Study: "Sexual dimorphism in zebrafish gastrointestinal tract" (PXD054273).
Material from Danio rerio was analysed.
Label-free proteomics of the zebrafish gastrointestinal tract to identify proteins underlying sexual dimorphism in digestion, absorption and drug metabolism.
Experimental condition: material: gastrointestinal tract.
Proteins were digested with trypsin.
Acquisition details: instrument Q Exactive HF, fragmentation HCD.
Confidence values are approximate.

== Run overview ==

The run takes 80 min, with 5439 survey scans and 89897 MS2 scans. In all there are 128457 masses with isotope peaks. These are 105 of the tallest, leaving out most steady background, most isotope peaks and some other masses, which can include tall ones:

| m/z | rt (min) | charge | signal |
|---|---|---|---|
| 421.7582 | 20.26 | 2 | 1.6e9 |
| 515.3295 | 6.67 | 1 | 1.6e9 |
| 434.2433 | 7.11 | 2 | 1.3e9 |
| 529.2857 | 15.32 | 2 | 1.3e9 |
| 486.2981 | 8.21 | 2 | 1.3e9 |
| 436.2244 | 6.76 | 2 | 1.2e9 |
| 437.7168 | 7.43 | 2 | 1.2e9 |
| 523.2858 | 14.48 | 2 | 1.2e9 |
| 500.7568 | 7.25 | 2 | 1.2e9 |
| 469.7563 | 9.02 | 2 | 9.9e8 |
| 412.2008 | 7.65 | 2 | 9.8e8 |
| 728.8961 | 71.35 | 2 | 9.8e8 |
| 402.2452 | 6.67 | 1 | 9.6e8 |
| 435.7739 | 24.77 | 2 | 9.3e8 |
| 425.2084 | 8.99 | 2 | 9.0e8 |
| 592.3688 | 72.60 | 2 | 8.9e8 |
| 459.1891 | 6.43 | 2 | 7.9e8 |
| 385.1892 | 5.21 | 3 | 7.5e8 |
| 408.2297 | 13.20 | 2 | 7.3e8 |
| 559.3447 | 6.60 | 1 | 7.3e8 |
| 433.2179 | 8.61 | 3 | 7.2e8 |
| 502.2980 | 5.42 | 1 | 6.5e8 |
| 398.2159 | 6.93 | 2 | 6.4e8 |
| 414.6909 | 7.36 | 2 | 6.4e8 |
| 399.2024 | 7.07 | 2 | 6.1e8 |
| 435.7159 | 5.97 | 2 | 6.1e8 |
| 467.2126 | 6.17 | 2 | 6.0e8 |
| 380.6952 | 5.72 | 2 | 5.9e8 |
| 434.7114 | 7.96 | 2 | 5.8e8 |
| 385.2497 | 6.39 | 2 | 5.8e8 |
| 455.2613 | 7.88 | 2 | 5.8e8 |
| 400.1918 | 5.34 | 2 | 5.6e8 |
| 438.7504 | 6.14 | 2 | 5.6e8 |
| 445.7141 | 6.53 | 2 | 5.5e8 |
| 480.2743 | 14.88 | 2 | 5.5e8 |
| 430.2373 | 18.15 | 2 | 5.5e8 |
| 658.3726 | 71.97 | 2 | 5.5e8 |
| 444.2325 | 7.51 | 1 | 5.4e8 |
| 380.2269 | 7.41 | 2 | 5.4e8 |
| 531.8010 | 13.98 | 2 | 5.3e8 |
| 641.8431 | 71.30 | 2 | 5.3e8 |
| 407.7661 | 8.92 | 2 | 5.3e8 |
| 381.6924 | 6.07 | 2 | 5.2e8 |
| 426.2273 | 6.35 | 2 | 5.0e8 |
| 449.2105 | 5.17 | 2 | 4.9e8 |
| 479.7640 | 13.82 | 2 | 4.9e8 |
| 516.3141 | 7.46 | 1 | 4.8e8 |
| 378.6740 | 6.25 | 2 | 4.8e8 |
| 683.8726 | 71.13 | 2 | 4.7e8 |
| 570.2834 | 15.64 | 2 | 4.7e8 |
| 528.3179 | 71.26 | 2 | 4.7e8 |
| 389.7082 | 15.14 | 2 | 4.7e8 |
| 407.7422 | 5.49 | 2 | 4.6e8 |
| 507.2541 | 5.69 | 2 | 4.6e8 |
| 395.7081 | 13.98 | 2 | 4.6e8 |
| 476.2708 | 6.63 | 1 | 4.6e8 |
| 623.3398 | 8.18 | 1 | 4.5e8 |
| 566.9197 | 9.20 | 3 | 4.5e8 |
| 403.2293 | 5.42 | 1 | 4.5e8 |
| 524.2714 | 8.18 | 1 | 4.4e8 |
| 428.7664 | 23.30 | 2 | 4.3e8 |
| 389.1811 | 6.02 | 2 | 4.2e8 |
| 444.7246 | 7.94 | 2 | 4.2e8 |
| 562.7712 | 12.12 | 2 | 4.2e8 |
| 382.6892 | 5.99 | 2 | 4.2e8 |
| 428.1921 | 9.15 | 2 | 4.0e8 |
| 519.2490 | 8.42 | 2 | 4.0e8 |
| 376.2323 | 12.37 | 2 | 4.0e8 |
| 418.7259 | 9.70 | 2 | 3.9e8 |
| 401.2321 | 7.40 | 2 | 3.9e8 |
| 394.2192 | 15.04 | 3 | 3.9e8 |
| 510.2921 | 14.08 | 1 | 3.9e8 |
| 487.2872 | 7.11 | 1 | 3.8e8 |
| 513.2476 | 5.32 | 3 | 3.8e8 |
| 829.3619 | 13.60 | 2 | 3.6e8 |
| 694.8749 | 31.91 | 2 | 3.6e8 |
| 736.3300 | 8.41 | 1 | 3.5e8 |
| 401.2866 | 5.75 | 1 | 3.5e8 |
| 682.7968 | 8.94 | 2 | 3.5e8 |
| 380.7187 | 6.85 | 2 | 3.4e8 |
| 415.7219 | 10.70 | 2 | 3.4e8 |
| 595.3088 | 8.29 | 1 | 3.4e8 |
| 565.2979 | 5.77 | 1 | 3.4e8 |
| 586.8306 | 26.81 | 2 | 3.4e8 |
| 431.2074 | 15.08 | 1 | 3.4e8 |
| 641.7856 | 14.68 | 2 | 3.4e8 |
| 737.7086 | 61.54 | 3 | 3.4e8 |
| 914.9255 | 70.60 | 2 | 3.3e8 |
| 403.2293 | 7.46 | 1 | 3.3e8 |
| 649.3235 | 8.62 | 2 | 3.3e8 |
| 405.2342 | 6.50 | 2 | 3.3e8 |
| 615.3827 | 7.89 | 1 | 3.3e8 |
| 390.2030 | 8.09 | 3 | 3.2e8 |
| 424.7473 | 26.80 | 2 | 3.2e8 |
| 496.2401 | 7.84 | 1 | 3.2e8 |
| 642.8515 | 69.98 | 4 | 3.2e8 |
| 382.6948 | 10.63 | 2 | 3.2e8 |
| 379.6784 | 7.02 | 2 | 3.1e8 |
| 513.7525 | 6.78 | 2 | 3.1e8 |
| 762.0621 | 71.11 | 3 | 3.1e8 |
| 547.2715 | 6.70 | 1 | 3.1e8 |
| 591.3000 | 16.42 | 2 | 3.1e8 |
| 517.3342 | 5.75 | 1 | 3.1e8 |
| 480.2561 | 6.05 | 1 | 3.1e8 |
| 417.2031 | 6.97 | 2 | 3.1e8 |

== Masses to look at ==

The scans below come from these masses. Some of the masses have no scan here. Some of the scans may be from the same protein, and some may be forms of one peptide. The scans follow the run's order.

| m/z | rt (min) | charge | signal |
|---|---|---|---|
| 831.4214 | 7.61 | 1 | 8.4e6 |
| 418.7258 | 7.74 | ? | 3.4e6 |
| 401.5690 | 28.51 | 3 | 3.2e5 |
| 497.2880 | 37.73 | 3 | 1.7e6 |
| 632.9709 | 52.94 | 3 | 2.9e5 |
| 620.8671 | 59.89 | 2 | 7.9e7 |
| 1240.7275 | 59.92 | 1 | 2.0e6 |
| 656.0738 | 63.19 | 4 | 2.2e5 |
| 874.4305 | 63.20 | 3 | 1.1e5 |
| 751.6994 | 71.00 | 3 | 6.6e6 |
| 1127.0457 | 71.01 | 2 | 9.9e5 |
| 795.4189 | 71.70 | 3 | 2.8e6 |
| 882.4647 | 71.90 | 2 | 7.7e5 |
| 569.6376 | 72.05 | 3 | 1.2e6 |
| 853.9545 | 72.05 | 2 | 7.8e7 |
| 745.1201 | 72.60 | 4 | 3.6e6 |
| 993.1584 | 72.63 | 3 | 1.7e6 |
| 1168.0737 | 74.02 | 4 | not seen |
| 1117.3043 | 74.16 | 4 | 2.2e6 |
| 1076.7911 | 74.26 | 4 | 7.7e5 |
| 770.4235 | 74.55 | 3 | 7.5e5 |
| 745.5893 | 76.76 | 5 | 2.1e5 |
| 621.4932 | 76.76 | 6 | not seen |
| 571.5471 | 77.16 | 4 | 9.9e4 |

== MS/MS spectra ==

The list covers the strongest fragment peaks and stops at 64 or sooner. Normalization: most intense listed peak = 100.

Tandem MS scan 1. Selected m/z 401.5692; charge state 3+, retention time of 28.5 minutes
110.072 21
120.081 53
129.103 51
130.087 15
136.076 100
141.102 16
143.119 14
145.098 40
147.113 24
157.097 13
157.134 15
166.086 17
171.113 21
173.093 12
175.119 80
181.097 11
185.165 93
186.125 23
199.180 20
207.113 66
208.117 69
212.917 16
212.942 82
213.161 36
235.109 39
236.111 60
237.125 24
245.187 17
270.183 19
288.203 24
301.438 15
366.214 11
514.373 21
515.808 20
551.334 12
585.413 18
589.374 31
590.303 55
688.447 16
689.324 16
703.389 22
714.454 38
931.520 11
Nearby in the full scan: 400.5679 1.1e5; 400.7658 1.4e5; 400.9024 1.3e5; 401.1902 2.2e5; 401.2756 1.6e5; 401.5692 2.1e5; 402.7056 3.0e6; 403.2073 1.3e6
Assigned peaks: [(175.119, "y1 +R"), (288.203, "y2 +L"), (514.373, "y4 +IL"), (585.413, "y5 +A"), (714.454, "y6 +E"), (515.808, "y8^2 +MK(cam)"), (551.334, "y9^2 +A"), (173.093, "b2 +TA"), (689.324, "b6"), (145.098, "a2")]
Leading candidate: TAMK(cam)EAILLR
Certainty: uncertain
Competing matches: TAM(cam)KEAILLR (outside chance)

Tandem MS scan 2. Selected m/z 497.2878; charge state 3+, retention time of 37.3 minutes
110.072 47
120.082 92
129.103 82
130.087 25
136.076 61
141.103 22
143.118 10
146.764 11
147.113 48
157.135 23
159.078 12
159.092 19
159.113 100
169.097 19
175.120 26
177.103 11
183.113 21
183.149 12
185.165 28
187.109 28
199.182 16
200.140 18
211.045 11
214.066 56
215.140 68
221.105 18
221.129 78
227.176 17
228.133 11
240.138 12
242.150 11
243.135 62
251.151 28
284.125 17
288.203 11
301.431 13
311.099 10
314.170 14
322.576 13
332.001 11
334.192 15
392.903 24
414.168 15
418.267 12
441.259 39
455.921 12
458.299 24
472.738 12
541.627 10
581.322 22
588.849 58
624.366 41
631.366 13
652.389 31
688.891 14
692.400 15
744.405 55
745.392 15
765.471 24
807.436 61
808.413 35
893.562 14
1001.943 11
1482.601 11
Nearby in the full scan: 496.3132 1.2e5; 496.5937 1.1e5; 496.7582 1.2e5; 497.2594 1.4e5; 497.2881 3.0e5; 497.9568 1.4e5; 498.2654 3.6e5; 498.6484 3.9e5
Assigned peaks: [(175.120, "y1 +R"), (288.203, "y2 +L"), (652.389, "y5 +NLH"), (765.471, "y6 +I"), (893.562, "y7 +K"), (588.849, "y10^2 +PAD"), (392.903, "y10^3"), (624.366, "y11^2 +A"), (688.891, "y12^2 +E"), (243.135, "b2 +LE"), (314.170, "b3 +A"), (215.140, "a2"), (284.125, "internal PAD"), (110.072, "imm(H)")]
Leading candidate: LEAPADKINLHLR
Certainty: secure

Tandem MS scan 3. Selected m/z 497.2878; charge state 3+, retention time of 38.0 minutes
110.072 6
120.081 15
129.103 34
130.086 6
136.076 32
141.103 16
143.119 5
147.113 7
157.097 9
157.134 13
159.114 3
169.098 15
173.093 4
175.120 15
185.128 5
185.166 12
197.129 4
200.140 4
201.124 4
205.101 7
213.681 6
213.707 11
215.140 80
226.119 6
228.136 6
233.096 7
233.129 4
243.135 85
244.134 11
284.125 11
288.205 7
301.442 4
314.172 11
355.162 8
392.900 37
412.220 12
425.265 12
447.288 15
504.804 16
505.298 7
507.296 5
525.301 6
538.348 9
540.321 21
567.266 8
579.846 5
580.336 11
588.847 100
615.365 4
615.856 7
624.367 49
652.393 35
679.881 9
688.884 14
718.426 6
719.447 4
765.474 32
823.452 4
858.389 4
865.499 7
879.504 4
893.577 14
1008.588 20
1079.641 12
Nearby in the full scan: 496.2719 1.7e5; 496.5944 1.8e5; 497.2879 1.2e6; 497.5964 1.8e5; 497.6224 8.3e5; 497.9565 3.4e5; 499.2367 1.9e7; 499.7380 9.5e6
Same precursor as scan 2. The peaks in common include that scan's y2, y5, y6, y7, y10^2, y10^3, y11^2 and y12^2.
Assigned peaks: [(175.120, "y1 +R"), (288.205, "y2 +L"), (425.265, "y3 +H"), (538.348, "y4 +L"), (652.393, "y5 +N"), (765.474, "y6 +I"), (893.577, "y7 +K"), (447.288, "y7^2"), (1008.588, "y8 +D"), (504.804, "y8^2"), (1079.641, "y9 +A"), (540.321, "y9^2"), (588.847, "y10^2 +P"), (392.900, "y10^3"), (624.367, "y11^2 +A"), (688.884, "y12^2 +E"), (243.135, "b2 +LE"), (314.172, "b3 +A"), (579.846, "y10-H2O^2"), (580.336, "y10-NH3^2"), (615.365, "y11-H2O^2"), (615.856, "y11-NH3^2"), (679.881, "y12-H2O^2"), (215.140, "a2"), (141.103, "internal AP-CO"), (169.098, "internal AP"), (200.140, "internal IN-CO"), (228.136, "internal IN"), (284.125, "internal PAD"), (355.162, "internal APAD"), (412.220, "internal PADK"), (525.301, "internal PADKI"), (110.072, "imm(H)")]
Leading candidate: LEAPADKINLHLR
Certainty: secure

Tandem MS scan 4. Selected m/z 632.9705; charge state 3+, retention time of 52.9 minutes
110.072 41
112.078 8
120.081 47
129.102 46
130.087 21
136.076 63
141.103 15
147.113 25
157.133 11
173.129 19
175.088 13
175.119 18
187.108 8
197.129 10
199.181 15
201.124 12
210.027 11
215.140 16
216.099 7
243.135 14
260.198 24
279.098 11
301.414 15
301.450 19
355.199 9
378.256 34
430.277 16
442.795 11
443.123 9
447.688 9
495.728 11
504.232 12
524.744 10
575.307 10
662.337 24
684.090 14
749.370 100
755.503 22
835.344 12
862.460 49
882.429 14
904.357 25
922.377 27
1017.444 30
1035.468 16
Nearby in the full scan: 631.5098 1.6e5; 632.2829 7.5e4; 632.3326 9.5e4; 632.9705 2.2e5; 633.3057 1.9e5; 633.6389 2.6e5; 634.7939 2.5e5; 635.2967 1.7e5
Assigned peaks: [(147.113, "y1 +K"), (260.198, "y2 +I"), (575.307, "y5 +GEE"), (662.337, "y6 +S"), (749.370, "y7 +S"), (862.460, "y8 +I"), (279.098, "b2 +YD"), (835.344, "b7"), (922.377, "b8 +S"), (1035.468, "b9 +L"), (129.102, "y1-H2O"), (130.087, "y1-NH3"), (904.357, "b8-H2O"), (1017.444, "b9-H2O"), (173.129, "internal SL-CO"), (201.124, "internal SL"), (215.140, "internal EI-CO"), (243.135, "internal EI"), (110.072, "imm(H)"), (120.081, "imm(F)"), (136.076, "imm(Y)")]
Leading candidate: YDFHTGNSLISSGEEIK
Certainty: secure

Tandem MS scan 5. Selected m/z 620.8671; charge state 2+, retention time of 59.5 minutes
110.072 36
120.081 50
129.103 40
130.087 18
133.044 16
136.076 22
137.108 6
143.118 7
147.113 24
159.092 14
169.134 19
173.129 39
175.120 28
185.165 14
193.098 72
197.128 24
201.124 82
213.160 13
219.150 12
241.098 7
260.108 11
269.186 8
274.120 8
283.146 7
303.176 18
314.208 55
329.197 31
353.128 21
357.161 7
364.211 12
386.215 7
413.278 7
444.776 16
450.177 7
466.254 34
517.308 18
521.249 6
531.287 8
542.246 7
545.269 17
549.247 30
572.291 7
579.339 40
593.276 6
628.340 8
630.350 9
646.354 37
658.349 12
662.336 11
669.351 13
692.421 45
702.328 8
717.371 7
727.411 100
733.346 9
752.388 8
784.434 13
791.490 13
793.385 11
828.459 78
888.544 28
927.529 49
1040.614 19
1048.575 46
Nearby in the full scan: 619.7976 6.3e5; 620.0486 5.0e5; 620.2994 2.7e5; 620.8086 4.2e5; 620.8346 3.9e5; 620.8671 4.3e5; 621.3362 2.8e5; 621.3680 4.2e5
Assigned peaks: [(175.120, "y1 +R"), (303.176, "y3 +AG"), (531.287, "y5 +LD"), (727.411, "y7 +PV"), (364.211, "y7^2"), (828.459, "y8 +T"), (927.529, "y9 +V"), (1040.614, "y10 +L"), (201.124, "b2 +SL"), (314.208, "b3 +L"), (413.278, "b4 +V"), (173.129, "a2")]
Leading candidate: SLLVTPVLDAGR
Certainty: secure

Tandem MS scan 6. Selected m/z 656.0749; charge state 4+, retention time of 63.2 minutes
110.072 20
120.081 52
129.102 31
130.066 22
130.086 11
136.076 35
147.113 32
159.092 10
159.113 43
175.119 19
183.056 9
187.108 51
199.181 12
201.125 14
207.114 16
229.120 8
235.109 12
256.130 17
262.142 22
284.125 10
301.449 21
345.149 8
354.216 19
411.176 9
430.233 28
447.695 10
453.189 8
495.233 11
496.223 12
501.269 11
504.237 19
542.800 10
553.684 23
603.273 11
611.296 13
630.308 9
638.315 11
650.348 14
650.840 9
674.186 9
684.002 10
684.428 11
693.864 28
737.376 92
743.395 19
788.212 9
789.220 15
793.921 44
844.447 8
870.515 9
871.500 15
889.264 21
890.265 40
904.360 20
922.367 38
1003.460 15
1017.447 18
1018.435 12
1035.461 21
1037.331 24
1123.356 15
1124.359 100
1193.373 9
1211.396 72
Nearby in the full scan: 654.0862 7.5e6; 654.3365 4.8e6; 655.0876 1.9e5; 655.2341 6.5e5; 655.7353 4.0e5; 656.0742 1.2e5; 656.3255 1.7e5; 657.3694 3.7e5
Relative to scan 4, this peptide measures about 724.38 Da heavier. Recurring here: that scan's b8, b9 and y1.
Assigned peaks: [(147.113, "y1 +K"), (262.142, "y2 +D"), (430.233, "y4 +PA"), (501.269, "y5 +A"), (630.308, "y6 +E"), (743.395, "y7 +L"), (871.500, "y8 +K"), (650.348, "y12^2"), (693.864, "y13^2 +S"), (737.376, "y14^2 +S"), (793.921, "y15^2 +I"), (922.367, "b8"), (1035.461, "b9 +L"), (129.102, "y1-H2O"), (130.086, "y1-NH3"), (904.360, "b8-H2O"), (1017.447, "b9-H2O"), (1018.435, "b9-NH3"), (284.125, "internal PAD"), (110.072, "imm(H)"), (120.081, "imm(F)"), (136.076, "imm(Y)")]
Leading candidate: YDFHTGNSLISSGEEIKLEAPADK
Certainty: secure

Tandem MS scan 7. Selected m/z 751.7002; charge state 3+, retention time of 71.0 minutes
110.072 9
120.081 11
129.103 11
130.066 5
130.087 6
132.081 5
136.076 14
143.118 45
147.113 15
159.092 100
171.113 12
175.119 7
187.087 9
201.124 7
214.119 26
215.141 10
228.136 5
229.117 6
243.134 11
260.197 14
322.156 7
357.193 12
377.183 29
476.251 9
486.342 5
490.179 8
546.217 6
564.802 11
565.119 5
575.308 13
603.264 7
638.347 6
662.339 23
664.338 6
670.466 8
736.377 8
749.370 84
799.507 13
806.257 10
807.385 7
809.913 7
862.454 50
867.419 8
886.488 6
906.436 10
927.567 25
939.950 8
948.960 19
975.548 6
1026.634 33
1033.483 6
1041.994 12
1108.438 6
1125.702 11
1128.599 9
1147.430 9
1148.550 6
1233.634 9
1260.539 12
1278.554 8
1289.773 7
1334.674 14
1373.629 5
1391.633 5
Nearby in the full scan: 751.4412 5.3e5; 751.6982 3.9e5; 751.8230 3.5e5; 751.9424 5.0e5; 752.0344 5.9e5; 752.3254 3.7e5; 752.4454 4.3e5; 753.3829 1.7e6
Relative to scan 4, this peptide measures about 356.19 Da heavier. The peaks in common include scan 4's y1, y2, y5, y6, y7 and y8. Moved by the same mass: that scan's b8 to 1278.554 (b11 here), b9 to 1391.633 (b12 here).
Assigned peaks: [(147.113, "y1 +K"), (260.197, "y2 +I"), (575.308, "y5 +GEE"), (662.339, "y6 +S"), (749.370, "y7 +S"), (862.454, "y8 +I"), (975.548, "y9 +L"), (1233.634, "y12 +GNS"), (1334.674, "y13 +T"), (736.377, "y14^2 +H"), (809.913, "y15^2 +F"), (867.419, "y16^2 +D"), (948.960, "y17^2 +Y"), (1041.994, "y18^2 +W"), (171.113, "b2 +GL"), (357.193, "b3 +W"), (1278.554, "b11"), (1391.633, "b12 +L"), (129.103, "y1-H2O"), (130.087, "y1-NH3"), (939.950, "y17-H2O^2"), (1033.483, "y18-NH3^2"), (1260.539, "b11-H2O"), (1373.629, "b12-H2O"), (143.118, "a2"), (201.124, "internal SL"), (215.141, "internal EI-CO"), (243.134, "internal EI"), (110.072, "imm(H)"), (120.081, "imm(F)"), (136.076, "imm(Y)"), (159.092, "imm(W)")]
Leading candidate: GLWYDFHTGNSLISSGEEIK
Certainty: secure

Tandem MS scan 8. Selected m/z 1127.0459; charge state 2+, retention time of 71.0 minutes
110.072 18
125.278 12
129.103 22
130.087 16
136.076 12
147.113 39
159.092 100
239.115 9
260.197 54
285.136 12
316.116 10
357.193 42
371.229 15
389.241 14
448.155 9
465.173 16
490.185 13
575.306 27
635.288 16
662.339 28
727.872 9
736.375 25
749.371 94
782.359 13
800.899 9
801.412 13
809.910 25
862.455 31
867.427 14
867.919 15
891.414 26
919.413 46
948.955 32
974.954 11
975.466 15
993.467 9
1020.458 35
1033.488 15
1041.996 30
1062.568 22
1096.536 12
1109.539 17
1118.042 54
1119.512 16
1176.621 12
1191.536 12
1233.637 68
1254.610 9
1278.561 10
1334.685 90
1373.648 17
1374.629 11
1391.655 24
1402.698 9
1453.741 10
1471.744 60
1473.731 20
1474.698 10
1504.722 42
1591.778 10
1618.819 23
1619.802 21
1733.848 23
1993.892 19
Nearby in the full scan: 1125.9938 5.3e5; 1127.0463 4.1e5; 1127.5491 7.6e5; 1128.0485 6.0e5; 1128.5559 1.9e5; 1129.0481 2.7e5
The same neutral mass as scan 7, in a different charge state and at about the same time. The peaks in common include that scan's y8, y12, y13, y14^2, y15^2, y16^2, y17^2 and y18^2.
Assigned peaks: [(147.113, "y1 +K"), (260.197, "y2 +I"), (389.241, "y3 +E"), (575.306, "y5 +GE"), (662.339, "y6 +S"), (749.371, "y7 +S"), (862.455, "y8 +I"), (1062.568, "y10 +SL"), (1176.621, "y11 +N"), (1233.637, "y12 +G"), (1334.685, "y13 +T"), (1471.744, "y14 +H"), (736.375, "y14^2"), (1618.819, "y15 +F"), (809.910, "y15^2"), (1733.848, "y16 +D"), (867.427, "y16^2"), (948.955, "y17^2 +Y"), (1041.996, "y18^2 +W"), (357.193, "b3 +GLW"), (635.288, "b5 +YD"), (782.359, "b6 +F"), (919.413, "b7 +H"), (1020.458, "b8 +T"), (1191.536, "b10 +GN"), (1278.561, "b11 +S"), (1391.655, "b12 +L"), (1504.722, "b13 +I"), (1993.892, "b18"), (129.103, "y1-H2O"), (130.087, "y1-NH3"), (371.229, "y3-H2O"), (1453.741, "y14-H2O"), (800.899, "y15-H2O^2"), (1033.488, "y18-NH3^2"), (1373.648, "b12-H2O"), (1374.629, "b12-NH3"), (891.414, "a7"), (1118.042, "precursor-H2O^2"), (239.115, "internal HT"), (285.136, "internal FH"), (316.116, "internal GEE"), (110.072, "imm(H)"), (136.076, "imm(Y)"), (159.092, "imm(W)")]
Leading candidate: GLWYDFHTGNSLISSGEEIK
Certainty: secure

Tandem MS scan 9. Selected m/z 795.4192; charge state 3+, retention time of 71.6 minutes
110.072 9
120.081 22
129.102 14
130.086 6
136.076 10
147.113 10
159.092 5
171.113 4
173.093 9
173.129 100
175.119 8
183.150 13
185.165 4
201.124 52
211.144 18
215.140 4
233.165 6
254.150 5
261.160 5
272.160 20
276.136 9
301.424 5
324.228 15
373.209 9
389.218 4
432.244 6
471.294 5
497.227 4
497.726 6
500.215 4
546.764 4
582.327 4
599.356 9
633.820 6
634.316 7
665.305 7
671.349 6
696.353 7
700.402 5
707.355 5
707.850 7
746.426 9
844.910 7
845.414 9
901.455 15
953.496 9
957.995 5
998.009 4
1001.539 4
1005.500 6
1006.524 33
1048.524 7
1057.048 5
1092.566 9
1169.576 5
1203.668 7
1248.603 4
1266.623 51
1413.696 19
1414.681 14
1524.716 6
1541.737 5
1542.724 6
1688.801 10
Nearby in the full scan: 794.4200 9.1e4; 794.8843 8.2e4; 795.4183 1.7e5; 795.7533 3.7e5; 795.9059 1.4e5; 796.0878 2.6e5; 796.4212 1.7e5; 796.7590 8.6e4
Assigned peaks: [(147.113, "y1 +K"), (432.244, "y4 +GID"), (696.353, "y6 +TY"), (953.496, "y8 +EK"), (1169.576, "y10 +TD"), (1266.623, "y11 +P"), (633.820, "y11^2"), (1413.696, "y12 +F"), (707.355, "y12^2"), (1541.737, "y13 +Q"), (1688.801, "y14 +F"), (844.910, "y14^2"), (901.455, "y15^2 +L"), (957.995, "y16^2 +L"), (1006.524, "y17^2 +P"), (1057.048, "y18^2 +T"), (1092.566, "y19^2 +A"), (201.124, "b2 +TV"), (272.160, "b3 +A"), (373.209, "b4 +T"), (129.102, "y1-H2O"), (130.086, "y1-NH3"), (1248.603, "y11-H2O"), (1524.716, "y13-NH3"), (998.009, "y17-NH3^2"), (1048.524, "y18-NH3^2"), (254.150, "b3-H2O"), (173.129, "a2"), (171.113, "internal VA"), (173.093, "internal AT"), (183.150, "internal PL-CO"), (211.144, "internal PL"), (233.165, "internal LF-CO"), (261.160, "internal LF"), (276.136, "internal FQ"), (324.228, "internal PLL"), (389.218, "internal LFQ"), (471.294, "internal PLLF"), (599.356, "internal PLLFQ"), (746.426, "internal PLLFQF"), (120.081, "imm(F)"), (136.076, "imm(Y)"), (707.850, "y12^2+i"), (845.414, "y14^2+i")]
Leading candidate: TVATPLLFQFPTDEKTYGIDK
Certainty: secure

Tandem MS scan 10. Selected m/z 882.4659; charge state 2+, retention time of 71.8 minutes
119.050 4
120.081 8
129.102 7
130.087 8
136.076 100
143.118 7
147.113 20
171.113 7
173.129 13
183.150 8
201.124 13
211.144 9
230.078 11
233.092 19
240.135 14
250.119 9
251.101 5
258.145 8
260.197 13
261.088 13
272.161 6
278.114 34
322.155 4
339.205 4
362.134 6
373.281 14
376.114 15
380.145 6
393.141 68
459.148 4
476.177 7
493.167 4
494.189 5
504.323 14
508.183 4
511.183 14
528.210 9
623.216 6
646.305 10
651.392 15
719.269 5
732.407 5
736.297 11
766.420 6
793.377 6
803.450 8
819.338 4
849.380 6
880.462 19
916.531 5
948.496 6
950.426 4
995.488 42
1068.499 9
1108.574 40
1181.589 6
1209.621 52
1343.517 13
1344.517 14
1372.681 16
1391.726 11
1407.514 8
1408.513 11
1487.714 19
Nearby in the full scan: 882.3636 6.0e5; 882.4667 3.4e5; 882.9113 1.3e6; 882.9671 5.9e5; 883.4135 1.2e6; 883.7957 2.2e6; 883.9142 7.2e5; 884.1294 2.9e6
Assigned peaks: [(147.113, "y1 +K"), (646.305, "y5"), (793.377, "y6 +F"), (1068.499, "y8 +FQ"), (1181.589, "y9 +L"), (1391.726, "y11 +PL"), (201.124, "b2 +TV"), (272.161, "b3 +A"), (129.102, "y1-H2O"), (130.087, "y1-NH3"), (258.145, "y2-H2O"), (173.129, "a2"), (120.081, "imm(F)")]
Leading candidate: TVATPLLFQFPTD(cam)EK
Certainty: outside chance

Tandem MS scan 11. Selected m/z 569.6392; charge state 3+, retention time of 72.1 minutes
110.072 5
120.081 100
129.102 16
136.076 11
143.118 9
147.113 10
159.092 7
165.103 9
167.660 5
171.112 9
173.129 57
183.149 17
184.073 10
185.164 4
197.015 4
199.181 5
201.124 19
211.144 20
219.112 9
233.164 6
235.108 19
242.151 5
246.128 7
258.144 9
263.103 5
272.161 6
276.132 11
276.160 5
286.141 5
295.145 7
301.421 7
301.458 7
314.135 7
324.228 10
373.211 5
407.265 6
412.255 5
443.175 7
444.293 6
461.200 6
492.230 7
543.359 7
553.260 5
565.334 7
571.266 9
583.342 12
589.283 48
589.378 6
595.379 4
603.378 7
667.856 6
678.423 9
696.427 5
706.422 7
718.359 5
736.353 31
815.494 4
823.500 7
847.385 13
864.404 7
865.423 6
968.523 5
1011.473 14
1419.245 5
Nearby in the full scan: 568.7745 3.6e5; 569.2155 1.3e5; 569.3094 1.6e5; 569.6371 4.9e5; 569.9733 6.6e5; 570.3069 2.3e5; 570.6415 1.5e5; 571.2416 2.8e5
Relative to scan 9, this peptide measures about 677.34 Da lighter. Shared peaks include that scan's b2, b3, b4 and y1. Shifted by that mass, divided by the ion's charge: scan 9's y8 to 276.160 (y2 here), y10 to 492.230 (y4 here), y11 to 589.283 (y5 here), y11^2 to 295.145 (y5^2 here), y12 to 736.353 (y6 here).
Assigned peaks: [(147.113, "y1 +K"), (276.160, "y2 +E"), (492.230, "y4 +TD"), (589.283, "y5 +P"), (295.145, "y5^2"), (736.353, "y6 +F"), (864.404, "y7 +Q"), (1011.473, "y8 +F"), (667.856, "y11^2 +PLL"), (201.124, "b2 +TV"), (272.161, "b3 +A"), (373.211, "b4 +T"), (583.342, "b6 +PL"), (696.427, "b7 +L"), (129.102, "y1-H2O"), (258.144, "y2-H2O"), (571.266, "y5-H2O"), (286.141, "y5-H2O^2"), (847.385, "y7-NH3"), (565.334, "b6-H2O"), (678.423, "b7-H2O"), (173.129, "a2"), (143.118, "internal VA-CO"), (171.112, "internal VA"), (183.149, "internal PL-CO"), (211.144, "internal PL"), (276.132, "internal FQ"), (314.135, "internal PTD"), (324.228, "internal PLL"), (443.175, "internal PTDE"), (461.200, "internal FPTD"), (120.081, "imm(F)")]
Leading candidate: TVATPLLFQFPTDEK
Certainty: secure

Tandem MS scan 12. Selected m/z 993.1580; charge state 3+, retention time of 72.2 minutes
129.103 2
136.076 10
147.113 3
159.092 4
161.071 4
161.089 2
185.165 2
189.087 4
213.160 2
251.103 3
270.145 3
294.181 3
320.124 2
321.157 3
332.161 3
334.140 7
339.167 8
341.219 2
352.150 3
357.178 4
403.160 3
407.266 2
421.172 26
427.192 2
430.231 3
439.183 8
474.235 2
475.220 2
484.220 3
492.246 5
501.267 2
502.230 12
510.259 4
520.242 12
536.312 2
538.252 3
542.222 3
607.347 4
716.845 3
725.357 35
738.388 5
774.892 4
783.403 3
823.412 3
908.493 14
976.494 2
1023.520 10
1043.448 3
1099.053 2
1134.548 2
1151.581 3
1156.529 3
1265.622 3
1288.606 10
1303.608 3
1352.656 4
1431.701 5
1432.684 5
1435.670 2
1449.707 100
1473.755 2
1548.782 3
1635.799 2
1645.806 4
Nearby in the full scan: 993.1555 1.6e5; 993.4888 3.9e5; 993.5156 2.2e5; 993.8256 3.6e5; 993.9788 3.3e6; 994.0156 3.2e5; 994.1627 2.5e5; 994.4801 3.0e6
Relative to scan 6, this peptide measures about 356.18 Da heavier. Shared peaks include that scan's y1, y4 and y5.
Assigned peaks: [(147.113, "y1 +K"), (430.231, "y4 +PAD"), (501.267, "y5 +A"), (1473.755, "y14"), (129.103, "y1-H2O"), (1265.622, "b23-H2O^2"), (136.076, "imm(Y)"), (159.092, "imm(W)")]
Leading candidate: GLWYDFHTGNSLISSGEEIKLEAPADK
Certainty: uncertain

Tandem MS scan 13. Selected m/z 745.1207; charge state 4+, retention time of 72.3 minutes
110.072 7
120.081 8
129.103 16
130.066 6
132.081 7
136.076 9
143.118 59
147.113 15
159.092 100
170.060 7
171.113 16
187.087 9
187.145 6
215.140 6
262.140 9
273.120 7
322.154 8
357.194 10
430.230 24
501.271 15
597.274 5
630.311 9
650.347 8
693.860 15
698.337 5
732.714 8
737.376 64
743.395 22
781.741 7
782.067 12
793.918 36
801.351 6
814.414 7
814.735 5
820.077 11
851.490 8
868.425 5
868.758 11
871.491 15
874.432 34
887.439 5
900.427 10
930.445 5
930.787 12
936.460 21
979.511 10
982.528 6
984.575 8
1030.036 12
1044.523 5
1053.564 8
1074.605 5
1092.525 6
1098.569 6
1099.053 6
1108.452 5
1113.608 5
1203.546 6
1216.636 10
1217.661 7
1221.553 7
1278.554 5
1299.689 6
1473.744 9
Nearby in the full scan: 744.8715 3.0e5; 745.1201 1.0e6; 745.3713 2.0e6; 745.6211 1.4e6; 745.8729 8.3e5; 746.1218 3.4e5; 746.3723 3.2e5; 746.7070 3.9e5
Against scan 6, the neutral mass is about 356.18 Da heavier. Recurring here: scan 6's y5, y6, y7, y8, y12^2, y13^2, y14^2 and y15^2. Moved by the same mass: that scan's b8 to 1278.554 (b11 here).
Assigned peaks: [(147.113, "y1 +K"), (262.140, "y2 +D"), (430.230, "y4 +PA"), (501.271, "y5 +A"), (630.311, "y6 +E"), (743.395, "y7 +L"), (871.491, "y8 +K"), (984.575, "y9 +I"), (1113.608, "y10 +E"), (1299.689, "y12 +GE"), (650.347, "y12^2"), (693.860, "y13^2 +S"), (1473.744, "y14 +S"), (737.376, "y14^2"), (793.918, "y15^2 +I"), (979.511, "y19^2"), (1030.036, "y20^2 +T"), (1098.569, "y21^2 +H"), (732.714, "y21^3"), (781.741, "y22^3 +F"), (820.077, "y23^3 +D"), (874.432, "y24^3 +Y"), (936.460, "y25^3 +W"), (171.113, "b2 +GL"), (357.194, "b3 +W"), (1278.554, "b11"), (129.103, "y1-H2O"), (143.118, "a2"), (273.120, "internal TGN"), (110.072, "imm(H)"), (120.081, "imm(F)"), (136.076, "imm(Y)"), (159.092, "imm(W)")]
Leading candidate: GLWYDFHTGNSLISSGEEIKLEAPADK
Certainty: secure

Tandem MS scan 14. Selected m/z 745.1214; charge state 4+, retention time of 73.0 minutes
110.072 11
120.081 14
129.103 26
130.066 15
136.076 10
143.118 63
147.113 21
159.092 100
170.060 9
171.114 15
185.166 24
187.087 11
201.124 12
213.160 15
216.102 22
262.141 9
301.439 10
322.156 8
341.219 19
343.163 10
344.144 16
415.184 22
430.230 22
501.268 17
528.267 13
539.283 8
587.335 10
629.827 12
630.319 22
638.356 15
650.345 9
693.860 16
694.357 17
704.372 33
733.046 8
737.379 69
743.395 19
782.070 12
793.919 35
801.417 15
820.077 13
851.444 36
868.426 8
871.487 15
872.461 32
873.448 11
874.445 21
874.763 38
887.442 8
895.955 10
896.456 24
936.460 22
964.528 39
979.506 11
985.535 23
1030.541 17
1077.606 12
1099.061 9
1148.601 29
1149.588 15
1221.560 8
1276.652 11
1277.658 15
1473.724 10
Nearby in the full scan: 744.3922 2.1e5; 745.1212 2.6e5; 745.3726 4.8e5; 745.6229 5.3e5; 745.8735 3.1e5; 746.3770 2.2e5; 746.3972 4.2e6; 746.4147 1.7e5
Same precursor as scan 13. Shared peaks include scan 13's y8, y12^2, y13^2, y14^2, y15^2, y19^2, y23^3 and y25^3.
Assigned peaks: [(147.113, "y1 +K"), (262.141, "y2 +D"), (430.230, "y4 +PA"), (501.268, "y5 +A"), (630.319, "y6 +E"), (743.395, "y7 +L"), (871.487, "y8 +K"), (650.345, "y12^2"), (693.860, "y13^2 +S"), (737.379, "y14^2 +S"), (793.919, "y15^2 +I"), (979.506, "y19^2"), (820.077, "y23^3"), (936.460, "y25^3 +WY"), (171.114, "b2 +GL"), (129.103, "y1-H2O"), (143.118, "a2"), (201.124, "internal SL"), (110.072, "imm(H)"), (120.081, "imm(F)"), (136.076, "imm(Y)"), (159.092, "imm(W)"), (694.357, "y13^2+i")]
Leading candidate: GLWYDFHTGNSLISSGEEIKLEAPADK
Certainty: secure

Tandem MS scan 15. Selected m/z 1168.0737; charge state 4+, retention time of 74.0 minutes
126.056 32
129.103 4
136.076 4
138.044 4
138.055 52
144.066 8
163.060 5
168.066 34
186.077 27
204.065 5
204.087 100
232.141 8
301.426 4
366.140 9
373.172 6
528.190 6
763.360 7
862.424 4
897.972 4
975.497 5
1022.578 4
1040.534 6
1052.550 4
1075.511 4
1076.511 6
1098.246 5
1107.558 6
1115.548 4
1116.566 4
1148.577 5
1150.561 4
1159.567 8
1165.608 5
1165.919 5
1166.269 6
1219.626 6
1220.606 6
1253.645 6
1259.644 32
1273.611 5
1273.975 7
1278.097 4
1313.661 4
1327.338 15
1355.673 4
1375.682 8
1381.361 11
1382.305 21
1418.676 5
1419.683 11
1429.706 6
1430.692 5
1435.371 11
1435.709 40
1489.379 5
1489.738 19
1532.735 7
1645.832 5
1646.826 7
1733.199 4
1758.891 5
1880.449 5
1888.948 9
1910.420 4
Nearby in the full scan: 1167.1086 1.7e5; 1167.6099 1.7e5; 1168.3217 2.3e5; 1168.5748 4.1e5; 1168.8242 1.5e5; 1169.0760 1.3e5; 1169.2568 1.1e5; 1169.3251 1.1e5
Assigned peaks: [(232.141, "y2 +GR"), (763.360, "y7"), (862.424, "y8 +V"), (975.497, "y9 +I"), (897.972, "y17^2"), (1040.534, "y19^2 +WV"), (373.172, "b4"), (138.055, "HexNAc fragment"), (144.066, "HexNAc fragment"), (168.066, "HexNAc-2H2O"), (186.077, "HexNAc-H2O"), (204.087, "HexNAc"), (366.140, "HexHexNAc"), (528.190, "Hex2HexNAc"), (1259.644, "Y1^3"), (1327.338, "Y2^3"), (1381.361, "Y3^3"), (1435.371, "Y4^3"), (1489.379, "Y5^3"), (1888.948, "Y1^2"), (1435.709, "Y4^3+i")]
Leading candidate: EGSVIPTQRPN(HexNAc3Hex3)TTLWVSSGQPLHLIVSLSEDGR
Certainty: probable

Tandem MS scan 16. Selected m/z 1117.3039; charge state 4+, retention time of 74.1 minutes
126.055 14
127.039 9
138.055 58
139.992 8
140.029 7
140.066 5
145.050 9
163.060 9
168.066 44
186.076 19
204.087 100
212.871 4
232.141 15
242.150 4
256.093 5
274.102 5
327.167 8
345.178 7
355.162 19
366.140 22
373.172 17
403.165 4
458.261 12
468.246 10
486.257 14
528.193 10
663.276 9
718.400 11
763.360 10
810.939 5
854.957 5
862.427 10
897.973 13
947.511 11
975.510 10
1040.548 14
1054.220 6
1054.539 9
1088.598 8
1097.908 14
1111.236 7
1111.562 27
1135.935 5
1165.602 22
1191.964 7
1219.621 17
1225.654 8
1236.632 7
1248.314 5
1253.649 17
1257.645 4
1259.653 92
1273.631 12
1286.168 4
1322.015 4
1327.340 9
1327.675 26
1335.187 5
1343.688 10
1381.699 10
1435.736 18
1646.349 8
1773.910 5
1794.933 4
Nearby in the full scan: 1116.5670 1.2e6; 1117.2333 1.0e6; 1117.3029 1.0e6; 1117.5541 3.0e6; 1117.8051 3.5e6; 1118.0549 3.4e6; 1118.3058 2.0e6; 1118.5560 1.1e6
Assigned peaks: [(232.141, "y2 +GR"), (763.360, "y7"), (862.427, "y8 +V"), (975.510, "y9 +I"), (1088.598, "y10 +L"), (1225.654, "y11 +H"), (718.400, "y13^2 +PL"), (810.939, "y15^2 +GQ"), (1794.933, "y17 +SS"), (897.973, "y17^2"), (947.511, "y18^2 +V"), (1040.548, "y19^2 +W"), (274.102, "b3 +EGS"), (373.172, "b4 +V"), (486.257, "b5 +I"), (1381.699, "b13"), (256.093, "b3-H2O"), (355.162, "b4-H2O"), (468.246, "b5-H2O"), (345.178, "a4"), (458.261, "a5"), (138.055, "HexNAc fragment"), (168.066, "HexNAc-2H2O"), (186.076, "HexNAc-H2O"), (204.087, "HexNAc"), (366.140, "HexHexNAc"), (528.193, "Hex2HexNAc"), (1191.964, "Y0^3"), (1259.653, "Y1^3"), (1327.340, "Y2^3"), (327.167, "internal PTQ"), (1327.675, "Y2^3+i")]
Leading candidate: EGSVIPTQRPN(HexNAc2Hex3)TTLWVSSGQPLHLIVSLSEDGR
Certainty: probable

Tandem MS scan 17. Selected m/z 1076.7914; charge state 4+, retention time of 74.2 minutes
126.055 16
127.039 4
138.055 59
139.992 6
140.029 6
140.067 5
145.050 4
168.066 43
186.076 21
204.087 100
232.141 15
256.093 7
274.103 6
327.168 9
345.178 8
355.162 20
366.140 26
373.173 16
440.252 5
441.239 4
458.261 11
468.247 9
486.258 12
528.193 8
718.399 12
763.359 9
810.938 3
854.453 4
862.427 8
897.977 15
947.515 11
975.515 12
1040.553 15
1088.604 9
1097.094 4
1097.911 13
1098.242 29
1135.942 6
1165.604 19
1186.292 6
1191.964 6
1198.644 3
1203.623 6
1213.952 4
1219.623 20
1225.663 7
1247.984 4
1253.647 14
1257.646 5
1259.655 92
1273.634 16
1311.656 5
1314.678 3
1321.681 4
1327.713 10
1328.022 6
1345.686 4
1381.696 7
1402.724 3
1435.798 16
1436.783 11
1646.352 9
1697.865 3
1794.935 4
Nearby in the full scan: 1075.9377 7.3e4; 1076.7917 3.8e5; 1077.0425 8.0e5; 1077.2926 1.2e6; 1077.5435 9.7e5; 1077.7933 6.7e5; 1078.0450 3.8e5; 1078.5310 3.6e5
Assigned peaks: [(232.141, "y2 +GR"), (763.359, "y7"), (862.427, "y8 +V"), (975.515, "y9 +I"), (1088.604, "y10 +L"), (1225.663, "y11 +H"), (1435.798, "y13 +PL"), (718.399, "y13^2"), (810.938, "y15^2 +GQ"), (854.453, "y16^2 +S"), (1794.935, "y17 +S"), (897.977, "y17^2"), (947.515, "y18^2 +V"), (1040.553, "y19^2 +W"), (1097.094, "y20^2 +L"), (274.103, "b3 +EGS"), (373.173, "b4 +V"), (486.258, "b5 +I"), (1381.696, "b13"), (1436.783, "y26-H2O^2"), (256.093, "b3-H2O"), (355.162, "b4-H2O"), (468.247, "b5-H2O"), (345.178, "a4"), (458.261, "a5"), (138.055, "HexNAc fragment"), (168.066, "HexNAc-2H2O"), (186.076, "HexNAc-H2O"), (204.087, "HexNAc"), (366.140, "HexHexNAc"), (528.193, "Hex2HexNAc"), (1191.964, "Y0^3"), (1259.655, "Y1^3"), (327.168, "internal PTQ"), (440.252, "internal IPTQ")]
Leading candidate: EGSVIPTQRPN(HexNAc2Hex2)TTLWVSSGQPLHLIVSLSEDGR
Certainty: probable

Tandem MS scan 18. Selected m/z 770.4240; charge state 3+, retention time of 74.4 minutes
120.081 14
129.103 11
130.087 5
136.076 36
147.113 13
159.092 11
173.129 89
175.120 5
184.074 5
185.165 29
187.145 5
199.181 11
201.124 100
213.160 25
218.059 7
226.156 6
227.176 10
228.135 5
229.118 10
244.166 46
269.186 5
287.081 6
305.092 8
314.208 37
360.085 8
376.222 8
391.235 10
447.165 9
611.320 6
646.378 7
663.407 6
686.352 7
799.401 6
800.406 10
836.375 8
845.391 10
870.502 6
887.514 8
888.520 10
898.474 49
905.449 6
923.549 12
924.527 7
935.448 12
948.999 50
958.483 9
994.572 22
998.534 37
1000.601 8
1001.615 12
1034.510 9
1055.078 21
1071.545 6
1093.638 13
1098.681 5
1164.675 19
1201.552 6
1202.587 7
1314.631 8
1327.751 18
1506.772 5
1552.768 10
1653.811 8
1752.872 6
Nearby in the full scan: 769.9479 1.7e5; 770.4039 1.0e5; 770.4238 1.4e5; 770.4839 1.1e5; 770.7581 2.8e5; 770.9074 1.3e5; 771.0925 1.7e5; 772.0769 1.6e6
Against scan 5, this peptide measures about 1068.53 Da heavier. The peaks in common include that scan's b2 and b3. Moved by the same mass, divided by the ion's charge: scan 5's y7^2 to 898.474 (y16^2 here).
Assigned peaks: [(147.113, "y1 +K"), (244.166, "y2 +P"), (391.235, "y3 +F"), (611.320, "y5 +GY"), (686.352, "y12^2"), (898.474, "y16^2"), (948.999, "y17^2 +T"), (998.534, "y18^2 +V"), (1055.078, "y19^2 +L"), (201.124, "b2 +SL"), (314.208, "b3 +L"), (129.103, "y1-H2O"), (130.087, "y1-NH3"), (226.156, "y2-H2O"), (173.129, "a2"), (199.181, "internal LL-CO"), (227.176, "internal LL"), (229.118, "internal LD"), (120.081, "imm(F)"), (136.076, "imm(Y)")]
Leading candidate: SLLVTPVLDAGRDYVVGYFPK
Certainty: secure
Probable second peptide in the scan: VLYYLQILSGELK (2+), giving b2 213.160, b3 376.222, y6 646.378, y9 1000.601, b9 1093.638

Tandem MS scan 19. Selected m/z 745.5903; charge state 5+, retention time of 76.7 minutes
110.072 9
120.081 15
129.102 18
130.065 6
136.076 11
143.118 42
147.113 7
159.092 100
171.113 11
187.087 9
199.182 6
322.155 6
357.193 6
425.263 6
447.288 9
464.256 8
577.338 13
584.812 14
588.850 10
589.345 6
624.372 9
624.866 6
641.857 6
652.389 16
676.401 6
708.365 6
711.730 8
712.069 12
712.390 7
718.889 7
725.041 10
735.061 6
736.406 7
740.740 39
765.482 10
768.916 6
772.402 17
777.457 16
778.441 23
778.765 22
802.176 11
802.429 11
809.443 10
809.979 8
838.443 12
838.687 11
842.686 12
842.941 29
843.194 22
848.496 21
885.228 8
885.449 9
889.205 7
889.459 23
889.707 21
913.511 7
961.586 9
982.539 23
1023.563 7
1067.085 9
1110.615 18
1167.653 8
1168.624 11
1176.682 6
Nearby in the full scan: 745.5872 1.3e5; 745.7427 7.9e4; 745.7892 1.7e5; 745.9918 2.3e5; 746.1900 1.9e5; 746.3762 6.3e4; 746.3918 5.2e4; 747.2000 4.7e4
Compared with scan 14, this peptide measures about 746.46 Da heavier. Shared peaks include scan 14's b2. Shifted by that mass, divided by the ion's charge: that scan's y4 to 1176.682 (y10 here), y12^2 to 1023.563 (y18^2 here), y13^2 to 1067.085 (y19^2 here), y14^2 to 1110.615 (y20^2 here).
Assigned peaks: [(425.263, "y3 +HLR"), (652.389, "y5 +NL"), (765.482, "y6 +I"), (447.288, "y7^2 +K"), (1176.682, "y10 +PAD"), (588.850, "y10^2"), (624.372, "y11^2 +A"), (1023.563, "y18^2"), (1067.085, "y19^2 +S"), (711.730, "y19^3"), (1110.615, "y20^2 +S"), (740.740, "y20^3"), (778.441, "y21^3 +I"), (171.113, "b2 +GL"), (357.193, "b3 +W"), (143.118, "a2"), (110.072, "imm(H)"), (120.081, "imm(F)"), (136.076, "imm(Y)"), (159.092, "imm(W)"), (712.069, "y19^3+i")]
Leading candidate: GLWYDFHTGNSLISSGEEIKLEAPADKINLHLR
Certainty: probable

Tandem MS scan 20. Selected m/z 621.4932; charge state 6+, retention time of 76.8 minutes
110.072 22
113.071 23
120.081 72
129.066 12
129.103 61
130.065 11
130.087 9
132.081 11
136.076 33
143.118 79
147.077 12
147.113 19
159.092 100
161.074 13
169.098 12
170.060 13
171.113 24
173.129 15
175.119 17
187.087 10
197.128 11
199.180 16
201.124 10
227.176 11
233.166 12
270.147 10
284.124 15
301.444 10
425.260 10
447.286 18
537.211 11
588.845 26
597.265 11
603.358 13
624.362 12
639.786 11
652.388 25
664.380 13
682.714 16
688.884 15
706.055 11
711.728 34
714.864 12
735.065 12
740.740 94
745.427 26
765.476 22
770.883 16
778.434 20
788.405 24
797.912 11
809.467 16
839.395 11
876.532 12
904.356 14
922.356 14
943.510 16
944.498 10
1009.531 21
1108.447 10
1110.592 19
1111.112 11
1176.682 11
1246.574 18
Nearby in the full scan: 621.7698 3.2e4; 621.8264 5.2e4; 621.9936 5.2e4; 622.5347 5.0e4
The same neutral mass as scan 19, in a different charge state and at about the same time. Recurring here: scan 19's y7^2, y10, y10^2, y11^2, y19^3, y20^2, y20^3 and y21^3.
Assigned peaks: [(175.119, "y1 +R"), (425.260, "y3 +HL"), (652.388, "y5 +NL"), (765.476, "y6 +I"), (447.286, "y7^2 +K"), (1176.682, "y10 +PAD"), (588.845, "y10^2"), (624.362, "y11^2 +A"), (688.884, "y12^2 +E"), (745.427, "y13^2 +L"), (809.467, "y14^2 +K"), (682.714, "y18^3"), (711.728, "y19^3 +S"), (1110.592, "y20^2 +S"), (740.740, "y20^3"), (778.434, "y21^3 +I"), (171.113, "b2 +GL"), (639.786, "b11^2"), (876.532, "y7-NH3"), (143.118, "a2"), (169.098, "internal AP"), (173.129, "internal SL-CO"), (199.180, "internal LI-CO"), (201.124, "internal SL"), (227.176, "internal LI"), (284.124, "internal PAD"), (110.072, "imm(H)"), (120.081, "imm(F)"), (136.076, "imm(Y)"), (159.092, "imm(W)")]
Leading candidate: GLWYDFHTGNSLISSGEEIKLEAPADKINLHLR
Certainty: secure

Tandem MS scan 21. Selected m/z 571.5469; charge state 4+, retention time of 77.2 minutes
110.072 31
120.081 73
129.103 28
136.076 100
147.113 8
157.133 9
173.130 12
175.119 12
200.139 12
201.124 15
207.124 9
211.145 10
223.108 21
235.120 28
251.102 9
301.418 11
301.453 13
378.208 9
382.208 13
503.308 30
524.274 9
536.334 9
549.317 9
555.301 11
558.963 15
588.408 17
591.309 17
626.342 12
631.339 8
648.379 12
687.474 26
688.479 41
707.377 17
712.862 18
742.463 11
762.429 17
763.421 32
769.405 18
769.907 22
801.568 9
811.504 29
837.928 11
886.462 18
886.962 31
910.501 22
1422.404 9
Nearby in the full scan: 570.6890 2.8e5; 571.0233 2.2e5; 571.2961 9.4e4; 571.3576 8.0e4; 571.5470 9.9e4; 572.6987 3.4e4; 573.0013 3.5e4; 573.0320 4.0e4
Assigned peaks: [(175.119, "y1 +R"), (555.301, "y5"), (626.342, "y6 +A"), (382.208, "y7^2 +H"), (524.274, "y9^2 +FH"), (631.339, "y11^2 +TL"), (712.862, "y12^2 +Y"), (769.405, "y13^2 +L"), (837.928, "y14^2 +H"), (558.963, "y14^3"), (886.462, "y15^2 +P"), (591.309, "y15^3"), (251.102, "b2 +YS"), (223.108, "a2"), (173.130, "internal SL-CO"), (201.124, "internal SL"), (207.124, "internal PH-CO"), (235.120, "internal PH"), (110.072, "imm(H)"), (120.081, "imm(F)"), (136.076, "imm(Y)"), (769.907, "y13^2+i"), (886.962, "y15^2+i")]
Leading candidate: YSLFPHLYTLFHHAHVSGR selected as M+1
Certainty: secure

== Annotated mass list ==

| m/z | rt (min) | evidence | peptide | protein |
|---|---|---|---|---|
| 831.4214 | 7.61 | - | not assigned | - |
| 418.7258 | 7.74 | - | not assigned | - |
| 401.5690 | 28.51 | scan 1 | TAMK(cam)EAILLR (uncertain) | gaa2, if the peptide is right |
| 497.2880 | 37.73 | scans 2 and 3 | LEAPADKINLHLR | gaa2 |
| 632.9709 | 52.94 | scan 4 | YDFHTGNSLISSGEEIK | gaa2 |
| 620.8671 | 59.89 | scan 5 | SLLVTPVLDAGR | gaa2 |
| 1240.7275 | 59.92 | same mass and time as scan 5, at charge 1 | SLLVTPVLDAGR | gaa2 |
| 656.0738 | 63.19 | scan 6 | YDFHTGNSLISSGEEIKLEAPADK | gaa2 |
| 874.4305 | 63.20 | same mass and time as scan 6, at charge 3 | YDFHTGNSLISSGEEIKLEAPADK | gaa2 |
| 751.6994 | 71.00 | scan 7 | GLWYDFHTGNSLISSGEEIK | gaa2 |
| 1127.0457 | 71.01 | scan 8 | GLWYDFHTGNSLISSGEEIK | gaa2 |
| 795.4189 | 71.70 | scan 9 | TVATPLLFQFPTDEKTYGIDK | gaa2 |
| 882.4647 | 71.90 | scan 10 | TVATPLLFQFPTD(cam)EK (only a guess) | gaa2, if the peptide is right |
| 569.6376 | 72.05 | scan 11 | TVATPLLFQFPTDEK | gaa2 |
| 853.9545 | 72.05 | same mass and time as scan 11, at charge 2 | TVATPLLFQFPTDEK | gaa2 |
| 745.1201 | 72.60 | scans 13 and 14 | GLWYDFHTGNSLISSGEEIKLEAPADK | gaa2 |
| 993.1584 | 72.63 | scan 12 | GLWYDFHTGNSLISSGEEIKLEAPADK (uncertain) | gaa2, if the peptide is right |
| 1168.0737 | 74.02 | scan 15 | EGSVIPTQRPN(HexNAc3Hex3)TTLWVSSGQPLHLIVSLSEDGR | gaa2 |
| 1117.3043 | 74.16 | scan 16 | EGSVIPTQRPN(HexNAc2Hex3)TTLWVSSGQPLHLIVSLSEDGR | gaa2 |
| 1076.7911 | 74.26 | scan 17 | EGSVIPTQRPN(HexNAc2Hex2)TTLWVSSGQPLHLIVSLSEDGR | gaa2 |
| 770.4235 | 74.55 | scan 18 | SLLVTPVLDAGRDYVVGYFPK | gaa2 |
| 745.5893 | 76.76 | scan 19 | GLWYDFHTGNSLISSGEEIKLEAPADKINLHLR | gaa2 |
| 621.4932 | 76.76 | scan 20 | GLWYDFHTGNSLISSGEEIKLEAPADKINLHLR | gaa2 |
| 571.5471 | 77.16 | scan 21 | YSLFPHLYTLFHHAHVSGR selected as M+1 | gaa2 |

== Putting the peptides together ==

- Scans 2, 3, 4, 5, 6, 7, 8, 9, 11, 13, 14, 15, 16, 17, 18, 19, 20 and 21: 12 peptides of Lysosomal alpha-glucosidase isoform X1 (gaa2, A0A8M3AXU8). These scans cover residues 735-774 and 781-867 of its 966 residues. Scans 1, 10 and 12 may belong here too.